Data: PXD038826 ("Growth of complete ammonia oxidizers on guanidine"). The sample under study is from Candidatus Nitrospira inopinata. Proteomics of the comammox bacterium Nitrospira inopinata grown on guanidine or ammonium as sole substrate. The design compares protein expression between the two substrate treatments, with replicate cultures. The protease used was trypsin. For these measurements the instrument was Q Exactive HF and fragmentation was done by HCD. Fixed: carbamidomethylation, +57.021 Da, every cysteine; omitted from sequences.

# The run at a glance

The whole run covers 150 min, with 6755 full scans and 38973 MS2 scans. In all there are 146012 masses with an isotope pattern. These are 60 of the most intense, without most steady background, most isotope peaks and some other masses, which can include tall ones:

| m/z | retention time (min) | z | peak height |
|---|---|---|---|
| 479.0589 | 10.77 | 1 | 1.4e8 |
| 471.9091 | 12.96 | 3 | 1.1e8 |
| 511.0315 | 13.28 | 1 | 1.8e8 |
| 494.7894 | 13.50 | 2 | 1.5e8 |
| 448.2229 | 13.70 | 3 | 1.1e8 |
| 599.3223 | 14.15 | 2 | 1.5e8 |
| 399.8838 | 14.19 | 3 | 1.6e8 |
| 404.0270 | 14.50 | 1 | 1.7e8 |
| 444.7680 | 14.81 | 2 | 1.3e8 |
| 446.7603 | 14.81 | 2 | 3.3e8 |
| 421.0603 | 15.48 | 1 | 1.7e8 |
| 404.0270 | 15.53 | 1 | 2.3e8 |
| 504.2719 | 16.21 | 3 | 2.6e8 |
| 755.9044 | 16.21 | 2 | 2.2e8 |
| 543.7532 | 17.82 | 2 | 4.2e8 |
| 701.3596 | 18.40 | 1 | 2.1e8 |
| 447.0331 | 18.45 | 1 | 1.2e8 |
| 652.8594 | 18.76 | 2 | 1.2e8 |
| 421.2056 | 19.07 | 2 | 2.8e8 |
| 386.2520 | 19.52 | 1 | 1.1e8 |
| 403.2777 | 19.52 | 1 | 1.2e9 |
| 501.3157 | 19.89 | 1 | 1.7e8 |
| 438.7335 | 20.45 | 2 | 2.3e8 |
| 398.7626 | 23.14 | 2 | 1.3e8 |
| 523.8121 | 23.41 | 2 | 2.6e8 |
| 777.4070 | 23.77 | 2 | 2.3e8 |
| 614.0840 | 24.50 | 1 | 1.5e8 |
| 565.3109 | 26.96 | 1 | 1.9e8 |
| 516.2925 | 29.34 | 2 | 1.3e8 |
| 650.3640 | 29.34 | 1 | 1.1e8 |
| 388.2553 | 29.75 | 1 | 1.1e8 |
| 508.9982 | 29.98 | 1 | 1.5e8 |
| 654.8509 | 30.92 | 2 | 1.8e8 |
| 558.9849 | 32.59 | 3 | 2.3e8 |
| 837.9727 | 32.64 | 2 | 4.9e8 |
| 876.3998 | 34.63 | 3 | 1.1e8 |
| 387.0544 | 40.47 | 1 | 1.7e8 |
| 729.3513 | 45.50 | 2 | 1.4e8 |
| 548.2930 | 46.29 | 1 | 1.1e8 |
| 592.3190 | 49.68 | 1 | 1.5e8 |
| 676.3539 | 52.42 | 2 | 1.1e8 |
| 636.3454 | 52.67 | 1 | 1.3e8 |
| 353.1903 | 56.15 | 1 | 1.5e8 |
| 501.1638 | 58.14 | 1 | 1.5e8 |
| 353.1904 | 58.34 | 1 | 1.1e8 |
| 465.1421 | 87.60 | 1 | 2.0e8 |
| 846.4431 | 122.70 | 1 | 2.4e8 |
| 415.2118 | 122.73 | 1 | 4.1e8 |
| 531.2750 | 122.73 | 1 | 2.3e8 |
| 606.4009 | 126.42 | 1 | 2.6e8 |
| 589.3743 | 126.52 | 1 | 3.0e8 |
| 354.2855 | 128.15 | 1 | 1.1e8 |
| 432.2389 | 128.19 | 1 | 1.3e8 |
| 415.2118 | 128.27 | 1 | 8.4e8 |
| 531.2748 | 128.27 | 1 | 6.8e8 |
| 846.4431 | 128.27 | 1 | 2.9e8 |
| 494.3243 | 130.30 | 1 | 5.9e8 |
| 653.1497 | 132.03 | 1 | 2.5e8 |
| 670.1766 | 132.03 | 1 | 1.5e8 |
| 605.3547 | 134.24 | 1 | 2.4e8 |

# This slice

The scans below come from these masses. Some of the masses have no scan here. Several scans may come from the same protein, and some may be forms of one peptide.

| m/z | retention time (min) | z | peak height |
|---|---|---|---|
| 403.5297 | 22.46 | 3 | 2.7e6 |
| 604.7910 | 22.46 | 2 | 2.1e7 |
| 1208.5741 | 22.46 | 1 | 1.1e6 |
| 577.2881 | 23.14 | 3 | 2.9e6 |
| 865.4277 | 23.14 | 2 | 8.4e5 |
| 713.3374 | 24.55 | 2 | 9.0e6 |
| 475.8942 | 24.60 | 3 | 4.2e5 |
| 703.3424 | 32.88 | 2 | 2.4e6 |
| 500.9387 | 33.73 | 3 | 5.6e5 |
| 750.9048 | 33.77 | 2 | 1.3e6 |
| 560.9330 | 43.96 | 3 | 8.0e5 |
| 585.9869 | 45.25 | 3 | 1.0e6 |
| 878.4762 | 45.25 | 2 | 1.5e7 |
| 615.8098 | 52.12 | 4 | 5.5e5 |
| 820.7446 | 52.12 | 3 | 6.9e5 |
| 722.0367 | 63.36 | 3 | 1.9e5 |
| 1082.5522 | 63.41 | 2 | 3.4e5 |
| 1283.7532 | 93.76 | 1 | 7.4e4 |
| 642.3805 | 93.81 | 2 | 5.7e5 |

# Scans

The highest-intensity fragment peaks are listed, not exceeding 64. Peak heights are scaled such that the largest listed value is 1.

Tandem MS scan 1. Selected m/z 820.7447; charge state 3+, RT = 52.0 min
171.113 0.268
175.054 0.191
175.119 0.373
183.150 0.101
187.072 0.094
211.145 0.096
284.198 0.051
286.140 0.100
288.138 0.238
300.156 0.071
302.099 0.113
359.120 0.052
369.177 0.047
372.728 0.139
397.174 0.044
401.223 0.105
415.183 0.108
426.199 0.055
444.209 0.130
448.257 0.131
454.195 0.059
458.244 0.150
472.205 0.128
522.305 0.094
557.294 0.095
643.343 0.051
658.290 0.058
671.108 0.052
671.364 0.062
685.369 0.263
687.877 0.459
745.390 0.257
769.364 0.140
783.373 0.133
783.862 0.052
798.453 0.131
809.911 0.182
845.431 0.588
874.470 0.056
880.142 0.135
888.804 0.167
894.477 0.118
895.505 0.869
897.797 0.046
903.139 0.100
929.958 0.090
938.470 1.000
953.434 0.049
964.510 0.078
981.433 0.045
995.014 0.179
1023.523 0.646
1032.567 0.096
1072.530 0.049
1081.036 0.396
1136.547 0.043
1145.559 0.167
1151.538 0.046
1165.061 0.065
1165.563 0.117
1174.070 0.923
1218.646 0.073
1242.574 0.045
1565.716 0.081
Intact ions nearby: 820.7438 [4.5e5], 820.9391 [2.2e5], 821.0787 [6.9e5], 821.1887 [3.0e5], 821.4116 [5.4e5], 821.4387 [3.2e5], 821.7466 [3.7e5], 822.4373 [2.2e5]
Best candidate: IGEDGLWAEDRWHPLYYAIR
Assignment confidence: 99%
Fragment ions: 171.113 b(2), 175.119 y(1), 183.150 internal PL-CO, 187.072 internal GE, 211.145 internal PL, 286.140 internal DGL, 300.156 b(3), 302.099 internal GED, 359.120 internal GEDG, 397.174 b(4)-H2O, 415.183 b(4), 444.209 a(5), 448.257 y(7)^2, 454.195 b(5)-H2O, 472.205 b(5), 522.305 y(4), 685.369 y(5), 687.877 y(10)^2, 745.390 y(11)^2, 798.453 y(6), 809.911 y(12)^2, 845.431 y(13)^2, 895.505 y(7), 929.958 y(14)-NH3^2, 938.470 y(14)^2, 953.434 b(9)-H2O, 995.014 y(15)^2, 1023.523 y(16)^2, 1032.567 y(8), 1072.530 y(17)-NH3^2, 1081.036 y(17)^2, 1136.547 y(18)-H2O^2, 1145.559 y(18)^2, 1165.061 y(19)-H2O^2, 1165.563 y(19)-NH3^2, 1174.070 y(19)^2, 1218.646 y(9), 1242.574 b(11), 1565.716 b(13)

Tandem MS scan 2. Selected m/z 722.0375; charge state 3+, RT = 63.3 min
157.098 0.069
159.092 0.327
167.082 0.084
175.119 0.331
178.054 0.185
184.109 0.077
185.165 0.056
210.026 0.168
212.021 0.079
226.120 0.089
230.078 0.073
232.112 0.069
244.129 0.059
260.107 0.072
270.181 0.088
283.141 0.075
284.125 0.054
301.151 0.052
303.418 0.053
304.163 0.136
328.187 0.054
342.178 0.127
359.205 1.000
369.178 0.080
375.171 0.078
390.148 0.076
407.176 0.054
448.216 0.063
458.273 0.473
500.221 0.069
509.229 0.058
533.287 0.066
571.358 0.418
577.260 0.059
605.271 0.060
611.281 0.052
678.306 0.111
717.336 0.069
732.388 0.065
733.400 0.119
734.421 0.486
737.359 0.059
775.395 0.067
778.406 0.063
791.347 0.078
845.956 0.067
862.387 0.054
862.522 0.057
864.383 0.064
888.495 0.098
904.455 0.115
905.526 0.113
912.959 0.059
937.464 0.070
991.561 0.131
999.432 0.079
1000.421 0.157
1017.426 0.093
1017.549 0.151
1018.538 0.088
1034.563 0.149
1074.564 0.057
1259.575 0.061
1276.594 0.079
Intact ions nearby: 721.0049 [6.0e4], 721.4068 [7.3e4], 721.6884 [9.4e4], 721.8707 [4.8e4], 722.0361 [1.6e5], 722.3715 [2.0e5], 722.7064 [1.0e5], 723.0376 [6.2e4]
Best candidate: QMFGPGVDNAIEK(carb)YLVPSR
Assignment confidence: 90%
Fragment ions: 157.098 internal GV, 175.119 y(1), 230.078 internal DN, 232.112 a(2), 260.107 b(2), 283.141 internal EK(carb)-H2O, 301.151 internal EK(carb), 342.178 y(3)-NH3, 359.205 y(3), 369.178 internal PGVD, 390.148 b(3)-NH3, 407.176 b(3), 458.273 y(4), 571.358 y(5), 717.336 b(7), 734.421 y(6), 888.495 y(7)-NH3, 905.526 y(7), 999.432 b(10)-H2O, 1000.421 b(10)-NH3, 1034.563 y(8), 1259.575 b(12)

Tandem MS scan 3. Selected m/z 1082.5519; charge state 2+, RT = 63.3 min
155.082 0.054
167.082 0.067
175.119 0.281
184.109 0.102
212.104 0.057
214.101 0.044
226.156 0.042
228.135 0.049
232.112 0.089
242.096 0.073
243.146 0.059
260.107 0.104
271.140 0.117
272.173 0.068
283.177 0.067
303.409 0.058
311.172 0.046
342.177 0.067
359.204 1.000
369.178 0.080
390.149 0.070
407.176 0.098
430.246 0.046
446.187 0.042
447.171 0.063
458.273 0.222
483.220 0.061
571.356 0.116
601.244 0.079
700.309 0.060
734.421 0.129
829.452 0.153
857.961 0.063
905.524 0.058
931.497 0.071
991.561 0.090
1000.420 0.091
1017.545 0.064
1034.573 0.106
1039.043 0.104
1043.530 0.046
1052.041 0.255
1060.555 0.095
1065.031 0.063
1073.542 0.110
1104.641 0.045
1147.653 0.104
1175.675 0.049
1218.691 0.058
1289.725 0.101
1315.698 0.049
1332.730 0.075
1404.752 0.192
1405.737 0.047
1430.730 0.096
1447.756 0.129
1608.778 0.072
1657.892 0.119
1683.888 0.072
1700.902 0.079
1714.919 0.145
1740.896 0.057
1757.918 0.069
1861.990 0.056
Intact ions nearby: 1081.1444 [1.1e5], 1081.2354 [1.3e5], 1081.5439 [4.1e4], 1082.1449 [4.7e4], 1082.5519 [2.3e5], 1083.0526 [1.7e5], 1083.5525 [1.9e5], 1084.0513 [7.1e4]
The same neutral mass as scan 2, in a different charge state and at about the same time. Recurring here: that scan's b(3), y(1), y(3), y(4), y(5), y(6), y(7) and y(8).
Best candidate: QMFGPGVDNAIEK(carb)YLVPSR
Assignment confidence: 90%
Fragment ions: 155.082 internal GP, 175.119 y(1), 212.104 internal GPG, 232.112 a(2), 242.096 b(2)-H2O, 260.107 b(2), 311.172 internal GPGV, 342.177 y(3)-NH3, 359.204 y(3), 369.178 internal PGVD, 390.149 b(3)-NH3, 407.176 b(3), 446.187 b(4)-H2O, 447.171 b(4)-NH3, 458.273 y(4), 483.220 internal PGVDN, 571.356 y(5), 601.244 b(6)-NH3, 700.309 b(7)-NH3, 734.421 y(6), 905.524 y(7), 1000.420 b(10)-NH3, 1017.545 y(8)-NH3, 1034.573 y(8), 1073.542 prec-H2O^2, 1147.653 y(9), 1218.691 y(10), 1315.698 y(11)-NH3, 1332.730 y(11), 1430.730 y(12)-NH3, 1447.756 y(12), 1683.888 y(15)-NH3, 1700.902 y(15), 1740.896 y(16)-NH3, 1757.918 y(16)

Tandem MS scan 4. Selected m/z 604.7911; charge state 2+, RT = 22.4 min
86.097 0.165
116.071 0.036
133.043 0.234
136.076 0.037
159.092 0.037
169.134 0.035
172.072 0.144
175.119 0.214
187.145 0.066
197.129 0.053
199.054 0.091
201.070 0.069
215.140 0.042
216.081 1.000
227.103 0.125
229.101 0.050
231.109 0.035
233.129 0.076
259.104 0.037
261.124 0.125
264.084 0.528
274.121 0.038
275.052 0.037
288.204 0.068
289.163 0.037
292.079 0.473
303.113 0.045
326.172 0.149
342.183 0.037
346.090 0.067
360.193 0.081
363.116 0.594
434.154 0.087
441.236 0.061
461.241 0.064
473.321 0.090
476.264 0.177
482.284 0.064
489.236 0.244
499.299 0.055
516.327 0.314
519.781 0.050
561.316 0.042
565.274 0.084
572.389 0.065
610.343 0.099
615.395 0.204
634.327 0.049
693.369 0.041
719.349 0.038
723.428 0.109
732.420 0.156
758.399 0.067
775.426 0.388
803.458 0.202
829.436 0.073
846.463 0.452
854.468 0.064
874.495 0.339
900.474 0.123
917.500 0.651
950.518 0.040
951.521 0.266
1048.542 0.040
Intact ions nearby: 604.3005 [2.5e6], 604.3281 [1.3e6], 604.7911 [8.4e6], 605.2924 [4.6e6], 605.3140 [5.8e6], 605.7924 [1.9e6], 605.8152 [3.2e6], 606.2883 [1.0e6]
Best candidate: CMAACVGK(carb)IR
Assignment confidence: 90%
Fragment ions: 86.097 imm(L/I), 133.043 a(1), 175.119 y(1), 264.084 a(2), 274.121 internal MAA, 288.204 y(2), 292.079 b(2), 303.113 internal AAC, 363.116 b(3), 434.154 b(4), 499.299 y(4)-NH3, 516.327 y(4), 615.395 y(5), 758.399 y(6)-NH3, 775.426 y(6), 829.436 y(7)-NH3, 846.463 y(7), 900.474 y(8)-NH3, 917.500 y(8), 1048.542 y(9)

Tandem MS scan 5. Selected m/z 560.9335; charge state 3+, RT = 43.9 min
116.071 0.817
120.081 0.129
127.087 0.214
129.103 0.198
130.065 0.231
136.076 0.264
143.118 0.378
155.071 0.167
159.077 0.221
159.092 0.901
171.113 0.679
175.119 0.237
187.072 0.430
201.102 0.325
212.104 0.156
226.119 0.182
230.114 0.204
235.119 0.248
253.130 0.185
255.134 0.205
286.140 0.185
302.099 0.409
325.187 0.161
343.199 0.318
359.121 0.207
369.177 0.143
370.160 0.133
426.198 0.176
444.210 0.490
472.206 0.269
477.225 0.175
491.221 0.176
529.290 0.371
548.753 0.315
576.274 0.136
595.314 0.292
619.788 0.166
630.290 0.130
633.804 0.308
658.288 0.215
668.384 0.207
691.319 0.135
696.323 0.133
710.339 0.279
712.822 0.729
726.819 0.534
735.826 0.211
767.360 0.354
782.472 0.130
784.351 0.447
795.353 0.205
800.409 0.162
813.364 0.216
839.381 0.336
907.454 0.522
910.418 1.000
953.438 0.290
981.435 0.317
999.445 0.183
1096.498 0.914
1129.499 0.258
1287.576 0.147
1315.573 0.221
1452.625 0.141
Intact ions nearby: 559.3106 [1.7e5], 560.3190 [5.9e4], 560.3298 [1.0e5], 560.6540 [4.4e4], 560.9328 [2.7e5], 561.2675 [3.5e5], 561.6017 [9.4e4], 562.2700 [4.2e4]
Relative to scan 1, this peptide measures about 779.43 Da lighter. Recurring here: scan 1's b(2) and b(5). Moved by the same mass, divided by the ion's charge: scan 1's y(7) to 116.071 (y(1) here), y(8) to 253.130 (y(2) here), y(14)^2 to 548.753 (y(8)^2 here), y(16)^2 to 633.804 (y(10)^2 here), y(17)^2 to 691.319 (y(11)^2 here).
Best candidate: IGEDGLWAEDRWHP
Assignment confidence: 99%
Fragment ions: 116.071 y(1), 143.118 a(2), 159.092 imm(W), 171.113 b(2), 235.119 y(2)-H2O, 253.130 y(2), 286.140 internal DGL, 302.099 internal GED, 359.121 internal GEDG, 444.210 a(5), 472.206 b(5), 548.753 y(8)^2, 595.314 y(4), 633.804 y(10)^2, 691.319 y(11)^2, 710.339 y(5), 784.351 y(13)^2, 839.381 y(6), 910.418 y(7), 953.438 b(9)-H2O, 1096.498 y(8)

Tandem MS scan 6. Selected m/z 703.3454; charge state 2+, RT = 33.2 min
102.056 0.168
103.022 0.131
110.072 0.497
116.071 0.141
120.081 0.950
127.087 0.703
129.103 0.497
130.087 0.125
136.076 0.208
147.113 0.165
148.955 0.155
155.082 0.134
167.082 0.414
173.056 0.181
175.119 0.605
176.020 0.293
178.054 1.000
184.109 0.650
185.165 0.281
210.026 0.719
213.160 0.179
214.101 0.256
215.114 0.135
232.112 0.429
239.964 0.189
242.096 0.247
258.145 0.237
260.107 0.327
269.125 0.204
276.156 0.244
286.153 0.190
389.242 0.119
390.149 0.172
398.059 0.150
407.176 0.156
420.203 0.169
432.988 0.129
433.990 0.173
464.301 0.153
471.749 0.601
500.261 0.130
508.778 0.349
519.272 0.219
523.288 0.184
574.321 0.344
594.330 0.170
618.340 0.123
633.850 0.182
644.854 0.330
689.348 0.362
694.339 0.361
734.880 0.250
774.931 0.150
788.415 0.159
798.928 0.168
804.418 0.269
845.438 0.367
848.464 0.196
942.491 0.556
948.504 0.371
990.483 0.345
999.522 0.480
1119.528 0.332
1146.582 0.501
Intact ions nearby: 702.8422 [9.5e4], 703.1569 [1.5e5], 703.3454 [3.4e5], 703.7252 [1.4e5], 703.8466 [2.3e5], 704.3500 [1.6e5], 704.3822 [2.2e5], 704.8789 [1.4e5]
Against scan 3, the neutral mass is about 758.41 Da lighter. Recurring here: scan 3's b(2) and b(3). Shifted by that mass: scan 3's y(7) to 147.113 (y(1) here), y(8) to 276.156 (y(2) here), y(9) to 389.242 (y(3) here), y(11) to 574.321 (y(5) here), y(12) to 689.348 (y(6) here).
Best candidate: QMFGPGVDNAIEK
Assignment confidence: 99%
Fragment ions: 102.056 imm(E), 120.081 imm(F), 129.103 y(1)-H2O, 130.087 y(1)-NH3, 147.113 y(1), 232.112 a(2), 242.096 b(2)-H2O, 258.145 y(2)-H2O, 260.107 b(2), 276.156 y(2), 389.242 y(3), 390.149 b(3)-NH3, 407.176 b(3), 471.749 y(9)^2, 500.261 y(10)^2, 574.321 y(5), 689.348 y(6), 694.339 prec-H2O^2, 788.415 y(7), 845.438 y(8), 942.491 y(9), 999.522 y(10), 1146.582 y(11)

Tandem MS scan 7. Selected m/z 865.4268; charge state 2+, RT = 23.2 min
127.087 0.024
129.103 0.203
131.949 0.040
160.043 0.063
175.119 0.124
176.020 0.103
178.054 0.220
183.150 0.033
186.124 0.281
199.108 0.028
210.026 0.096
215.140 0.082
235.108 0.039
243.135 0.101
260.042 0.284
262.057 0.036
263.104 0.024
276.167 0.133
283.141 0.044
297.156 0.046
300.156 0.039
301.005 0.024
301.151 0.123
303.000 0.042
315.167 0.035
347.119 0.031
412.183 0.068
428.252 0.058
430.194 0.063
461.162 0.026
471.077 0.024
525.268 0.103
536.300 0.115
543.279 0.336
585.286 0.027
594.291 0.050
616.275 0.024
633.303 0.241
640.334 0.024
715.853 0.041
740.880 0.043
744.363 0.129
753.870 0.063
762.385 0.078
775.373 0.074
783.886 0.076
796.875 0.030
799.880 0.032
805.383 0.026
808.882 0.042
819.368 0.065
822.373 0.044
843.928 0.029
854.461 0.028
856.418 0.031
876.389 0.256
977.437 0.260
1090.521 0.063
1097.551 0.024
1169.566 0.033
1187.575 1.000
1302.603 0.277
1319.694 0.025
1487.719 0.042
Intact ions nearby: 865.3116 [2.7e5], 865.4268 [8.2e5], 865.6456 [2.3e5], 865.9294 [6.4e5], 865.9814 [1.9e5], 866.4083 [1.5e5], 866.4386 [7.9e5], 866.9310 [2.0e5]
Best candidate: IEGKDPLTGGEPMETR
Assignment confidence: 99%
Fragment ions: 175.119 y(1), 186.124 internal GK, 215.140 a(2), 243.135 b(2), 276.167 y(2), 297.156 internal EGK-H2O, 300.156 b(3), 301.151 internal GKD, 315.167 internal EGK, 428.252 b(4), 430.194 internal EGKD, 525.268 b(5)-H2O, 543.279 b(5), 585.286 y(11)-H2O^2, 594.291 y(11)^2, 616.275 y(5)-NH3, 633.303 y(5), 640.334 b(6), 715.853 y(13)^2, 744.363 y(14)^2, 799.880 y(15)-H2O^2, 808.882 y(15)^2, 819.368 y(7), 854.461 b(8), 856.418 prec-H2O^2, 876.389 y(8), 977.437 y(9), 1090.521 y(10), 1097.551 b(11), 1169.566 y(11)-H2O, 1187.575 y(11), 1302.603 y(12), 1487.719 y(14)

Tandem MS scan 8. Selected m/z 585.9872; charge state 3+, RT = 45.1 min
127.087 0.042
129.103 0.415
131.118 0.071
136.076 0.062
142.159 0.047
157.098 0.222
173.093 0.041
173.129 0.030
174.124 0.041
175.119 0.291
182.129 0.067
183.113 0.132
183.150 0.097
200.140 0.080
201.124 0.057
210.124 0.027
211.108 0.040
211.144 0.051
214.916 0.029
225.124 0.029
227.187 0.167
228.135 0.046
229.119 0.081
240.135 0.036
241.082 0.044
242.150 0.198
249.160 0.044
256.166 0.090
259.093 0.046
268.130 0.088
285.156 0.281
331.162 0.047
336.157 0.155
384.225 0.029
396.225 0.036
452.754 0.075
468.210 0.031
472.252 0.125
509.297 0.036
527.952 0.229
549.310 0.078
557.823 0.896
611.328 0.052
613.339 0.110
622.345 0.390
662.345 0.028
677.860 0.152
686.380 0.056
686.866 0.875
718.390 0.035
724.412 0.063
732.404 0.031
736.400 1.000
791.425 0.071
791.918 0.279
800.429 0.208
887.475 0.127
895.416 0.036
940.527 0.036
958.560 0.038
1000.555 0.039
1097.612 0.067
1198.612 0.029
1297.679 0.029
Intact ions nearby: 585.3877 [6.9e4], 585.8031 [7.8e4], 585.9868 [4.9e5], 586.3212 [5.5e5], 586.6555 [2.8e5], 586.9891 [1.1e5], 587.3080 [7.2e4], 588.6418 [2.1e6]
Best candidate: (carb)-IQVEEPIYIRPAER
Assignment confidence: 85%
Other contenders: something unlisted [15%]
Fragment ions: 129.103 a(1), 136.076 imm(Y), 157.098 b(1), 175.119 y(1), 183.150 internal PI-CO, 200.140 internal QV-CO, 201.124 internal VE-CO, 211.108 internal VE-H2O, 211.144 internal PI, 228.135 internal QV, 229.119 internal VE, 241.082 internal EE-H2O, 259.093 internal EE, 268.130 b(2)-NH3, 285.156 b(2), 384.225 b(3), 452.754 y(7)^2, 472.252 y(4), 509.297 y(8)^2, 549.310 y(9)-NH3^2, 557.823 y(9)^2, 611.328 y(5)-NH3, 613.339 y(10)-H2O^2, 622.345 y(10)^2, 677.860 y(11)-H2O^2, 686.866 y(11)^2, 718.390 b(12)-NH3^2, 724.412 y(6)-NH3, 736.400 y(12)^2, 791.425 b(13)^2, 791.918 y(13)-NH3^2, 800.429 y(13)^2, 887.475 y(7)-NH3, 1000.555 y(8)-NH3, 1097.612 y(9)-NH3

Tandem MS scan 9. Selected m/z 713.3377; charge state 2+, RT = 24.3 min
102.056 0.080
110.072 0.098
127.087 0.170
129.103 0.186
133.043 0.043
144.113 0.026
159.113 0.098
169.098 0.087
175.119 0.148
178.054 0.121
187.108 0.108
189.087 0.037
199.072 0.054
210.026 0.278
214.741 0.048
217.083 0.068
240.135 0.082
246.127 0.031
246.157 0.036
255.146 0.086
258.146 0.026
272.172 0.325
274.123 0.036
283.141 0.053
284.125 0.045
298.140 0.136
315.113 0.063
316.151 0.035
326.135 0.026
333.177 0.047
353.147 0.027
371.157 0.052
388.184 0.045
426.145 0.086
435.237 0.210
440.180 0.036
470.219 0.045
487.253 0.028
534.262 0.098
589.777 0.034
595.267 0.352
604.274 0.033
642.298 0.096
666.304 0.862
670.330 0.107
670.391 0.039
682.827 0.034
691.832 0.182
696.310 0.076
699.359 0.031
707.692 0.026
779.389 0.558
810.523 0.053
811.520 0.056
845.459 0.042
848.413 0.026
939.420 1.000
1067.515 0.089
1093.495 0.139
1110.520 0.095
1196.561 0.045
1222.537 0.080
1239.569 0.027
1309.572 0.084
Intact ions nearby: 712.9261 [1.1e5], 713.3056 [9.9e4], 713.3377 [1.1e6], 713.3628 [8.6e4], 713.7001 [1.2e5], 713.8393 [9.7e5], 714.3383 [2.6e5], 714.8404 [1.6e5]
Best candidate: VSEK(carb)CIACYPR
Assignment confidence: 90%
Fragment ions: 102.056 imm(E), 133.043 imm(C(cam)), 159.113 a(2), 169.098 b(2)-H2O, 175.119 y(1), 187.108 b(2), 189.087 internal SE-CO, 199.072 internal SE-H2O, 217.083 internal SE, 246.127 internal CI-CO, 255.146 y(2)-NH3, 272.172 y(2), 274.123 internal CI, 298.140 b(3)-H2O, 316.151 b(3), 388.184 internal SEK(carb), 435.237 y(3), 470.219 y(7)^2, 487.253 b(4), 595.267 y(4), 666.304 y(5), 779.389 y(6), 939.420 y(7), 1093.495 y(8)-NH3, 1110.520 y(8), 1222.537 y(9)-NH3, 1239.569 y(9), 1309.572 y(10)-NH3

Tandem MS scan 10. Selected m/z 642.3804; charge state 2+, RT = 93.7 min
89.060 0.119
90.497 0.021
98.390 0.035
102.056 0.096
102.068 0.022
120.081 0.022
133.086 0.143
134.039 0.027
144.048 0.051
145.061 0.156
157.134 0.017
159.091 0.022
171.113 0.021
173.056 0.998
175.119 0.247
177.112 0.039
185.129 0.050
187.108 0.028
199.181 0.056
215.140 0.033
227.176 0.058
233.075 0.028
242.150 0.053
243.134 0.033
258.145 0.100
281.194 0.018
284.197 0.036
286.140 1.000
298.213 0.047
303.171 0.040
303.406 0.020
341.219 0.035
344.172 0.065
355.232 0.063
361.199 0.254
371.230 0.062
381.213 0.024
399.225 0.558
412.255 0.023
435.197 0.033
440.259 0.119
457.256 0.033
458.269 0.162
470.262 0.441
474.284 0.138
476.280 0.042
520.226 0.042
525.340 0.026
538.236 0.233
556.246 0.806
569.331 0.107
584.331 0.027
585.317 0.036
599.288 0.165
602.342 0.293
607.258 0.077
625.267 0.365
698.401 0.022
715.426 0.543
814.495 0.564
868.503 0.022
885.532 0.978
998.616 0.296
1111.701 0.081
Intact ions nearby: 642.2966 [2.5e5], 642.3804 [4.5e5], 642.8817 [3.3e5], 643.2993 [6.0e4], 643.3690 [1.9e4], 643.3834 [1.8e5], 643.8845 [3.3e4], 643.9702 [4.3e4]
Best candidate: (carb)-ELLAVLQLWR
Assignment confidence: 90%
Fragment ions: 102.056 imm(E), 145.061 a(1), 157.134 internal LA-CO, 159.091 imm(W), 171.113 internal AV, 173.056 b(1), 175.119 y(1), 185.129 internal LA, 199.181 internal LL-CO, 227.176 internal LL, 242.150 internal LQ, 258.145 a(2), 284.197 internal LAV, 286.140 b(2), 298.213 internal LLA, 341.219 internal VLQ, 344.172 y(2)-NH3, 355.232 internal LQL, 361.199 y(2), 371.230 a(3), 381.213 b(3)-H2O, 399.225 b(3), 412.255 internal AVLQ, 457.256 y(3)-NH3, 470.262 b(4), 474.284 y(3), 569.331 b(5), 584.331 y(4)-H2O, 585.317 y(4)-NH3, 602.342 y(4), 698.401 y(5)-NH3, 715.426 y(5), 814.495 y(6), 868.503 y(7)-NH3, 885.532 y(7), 998.616 y(8), 1111.701 y(9)

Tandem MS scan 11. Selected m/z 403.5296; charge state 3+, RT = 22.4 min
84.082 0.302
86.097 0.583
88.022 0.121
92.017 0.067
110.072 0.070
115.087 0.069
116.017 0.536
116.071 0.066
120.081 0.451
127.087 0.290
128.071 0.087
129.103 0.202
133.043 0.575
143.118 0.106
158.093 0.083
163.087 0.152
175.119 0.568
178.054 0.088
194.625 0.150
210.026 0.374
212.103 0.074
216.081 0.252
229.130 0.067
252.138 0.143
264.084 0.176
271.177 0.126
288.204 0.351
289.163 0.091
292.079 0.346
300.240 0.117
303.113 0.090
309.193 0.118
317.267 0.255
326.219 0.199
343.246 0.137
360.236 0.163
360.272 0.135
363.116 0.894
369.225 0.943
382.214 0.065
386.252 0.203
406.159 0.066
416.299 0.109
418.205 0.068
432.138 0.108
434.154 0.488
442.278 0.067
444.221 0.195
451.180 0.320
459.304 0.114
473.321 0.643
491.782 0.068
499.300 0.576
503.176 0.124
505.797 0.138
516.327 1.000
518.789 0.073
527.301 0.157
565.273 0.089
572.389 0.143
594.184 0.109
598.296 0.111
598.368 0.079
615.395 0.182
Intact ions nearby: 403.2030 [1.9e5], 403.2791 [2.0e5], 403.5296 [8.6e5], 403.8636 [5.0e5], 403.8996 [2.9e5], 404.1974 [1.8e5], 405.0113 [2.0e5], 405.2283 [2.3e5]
Same neutral mass as scan 4, at another charge and at about the same time. The peaks in common include scan 4's b(2), b(3), b(4), y(1), y(2), y(4) and y(5).
Best candidate: CMAACVGK(carb)IR
Assignment confidence: 90%
Fragment ions: 86.097 imm(L/I), 133.043 a(1), 158.093 y(1)-NH3, 175.119 y(1), 229.130 internal GK(carb), 264.084 a(2), 271.177 y(2)-NH3, 288.204 y(2), 292.079 b(2), 303.113 internal AAC, 363.116 b(3), 406.159 a(4), 434.154 b(4), 442.278 y(3)-NH3, 459.304 y(3), 499.300 y(4)-NH3, 516.327 y(4), 594.184 b(5), 598.368 y(5)-NH3, 615.395 y(5)

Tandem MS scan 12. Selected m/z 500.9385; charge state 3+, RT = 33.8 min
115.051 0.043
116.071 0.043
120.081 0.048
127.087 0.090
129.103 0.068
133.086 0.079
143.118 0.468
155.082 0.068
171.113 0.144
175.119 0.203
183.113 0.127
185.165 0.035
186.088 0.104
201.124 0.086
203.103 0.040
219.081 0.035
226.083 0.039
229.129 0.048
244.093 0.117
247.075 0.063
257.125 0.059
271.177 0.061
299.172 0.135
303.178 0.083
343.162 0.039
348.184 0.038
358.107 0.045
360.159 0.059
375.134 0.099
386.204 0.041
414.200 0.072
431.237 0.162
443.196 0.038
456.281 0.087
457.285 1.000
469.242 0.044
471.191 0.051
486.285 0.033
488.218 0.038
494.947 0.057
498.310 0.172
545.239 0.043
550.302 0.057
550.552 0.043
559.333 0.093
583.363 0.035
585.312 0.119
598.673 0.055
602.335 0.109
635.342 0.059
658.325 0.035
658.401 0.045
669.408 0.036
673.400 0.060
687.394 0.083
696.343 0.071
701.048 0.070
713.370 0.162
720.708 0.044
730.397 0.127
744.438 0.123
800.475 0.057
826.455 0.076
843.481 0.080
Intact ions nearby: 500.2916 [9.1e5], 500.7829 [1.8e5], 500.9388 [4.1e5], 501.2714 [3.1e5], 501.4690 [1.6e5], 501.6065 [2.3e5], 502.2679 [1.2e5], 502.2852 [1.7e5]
Best candidate: AVQDMLLQK(carb)QQR
Assignment confidence: 90%
Fragment ions: 143.118 a(2), 171.113 b(2), 175.119 y(1), 271.177 a(3), 299.172 b(3), 303.178 y(2), 343.162 internal VQD, 360.159 internal DML, 375.134 internal QDM, 386.204 a(4), 414.200 b(4), 431.237 y(3), 488.218 internal QDML, 545.239 b(5), 585.312 y(4)-NH3, 602.335 y(4), 658.325 b(6), 713.370 y(5)-NH3, 730.397 y(5), 826.455 y(6)-NH3, 843.481 y(6)

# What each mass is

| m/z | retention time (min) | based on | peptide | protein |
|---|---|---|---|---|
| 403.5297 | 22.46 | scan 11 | CMAACVGK(carb)IR | nxrB |
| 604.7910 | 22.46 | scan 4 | CMAACVGK(carb)IR | nxrB |
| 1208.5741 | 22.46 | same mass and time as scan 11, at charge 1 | CMAACVGK(carb)IR | nxrB |
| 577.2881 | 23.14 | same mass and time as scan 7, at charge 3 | IEGKDPLTGGEPMETR | nxrB |
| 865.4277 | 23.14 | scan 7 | IEGKDPLTGGEPMETR | nxrB |
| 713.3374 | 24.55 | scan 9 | VSEK(carb)CIACYPR | nxrB |
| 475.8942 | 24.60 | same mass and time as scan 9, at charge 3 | VSEK(carb)CIACYPR | nxrB |
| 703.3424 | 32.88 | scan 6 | QMFGPGVDNAIEK | nxrB |
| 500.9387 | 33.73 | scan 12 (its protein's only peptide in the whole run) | AVQDMLLQK(carb)QQR | Putative Peptidyl-prolyl cis-trans isomerase D (A0A0S4KKW6) (rests on one peptide) |
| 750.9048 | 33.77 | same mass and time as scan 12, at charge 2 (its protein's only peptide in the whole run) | AVQDMLLQK(carb)QQR | Putative Peptidyl-prolyl cis-trans isomerase D (A0A0S4KKW6) (rests on one peptide) |
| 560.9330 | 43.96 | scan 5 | IGEDGLWAEDRWHP | nxrB |
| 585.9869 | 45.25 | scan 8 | (carb)-IQVEEPIYIRPAER | nxrB |
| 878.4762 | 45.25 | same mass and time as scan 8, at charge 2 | (carb)-IQVEEPIYIRPAER | nxrB |
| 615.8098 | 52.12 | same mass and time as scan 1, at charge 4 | IGEDGLWAEDRWHPLYYAIR | nxrB |
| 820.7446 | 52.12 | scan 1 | IGEDGLWAEDRWHPLYYAIR | nxrB |
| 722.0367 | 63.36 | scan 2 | QMFGPGVDNAIEK(carb)YLVPSR | nxrB |
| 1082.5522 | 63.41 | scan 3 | QMFGPGVDNAIEK(carb)YLVPSR | nxrB |
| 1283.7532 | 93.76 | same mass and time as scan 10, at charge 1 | (carb)-ELLAVLQLWR | nxrB |
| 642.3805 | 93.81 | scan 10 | (carb)-ELLAVLQLWR | nxrB |

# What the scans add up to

- Scans 1, 2, 3, 4, 5, 6, 7, 8, 9, 10 and 11: 9 peptides of Nitrate oxidoreductase, beta subunit (nxrB, A0A0S4KR75, Candidatus Nitrospira). These scans cover residues 242-278, 285-304, 337-365 and 412-425 of its 429 residues.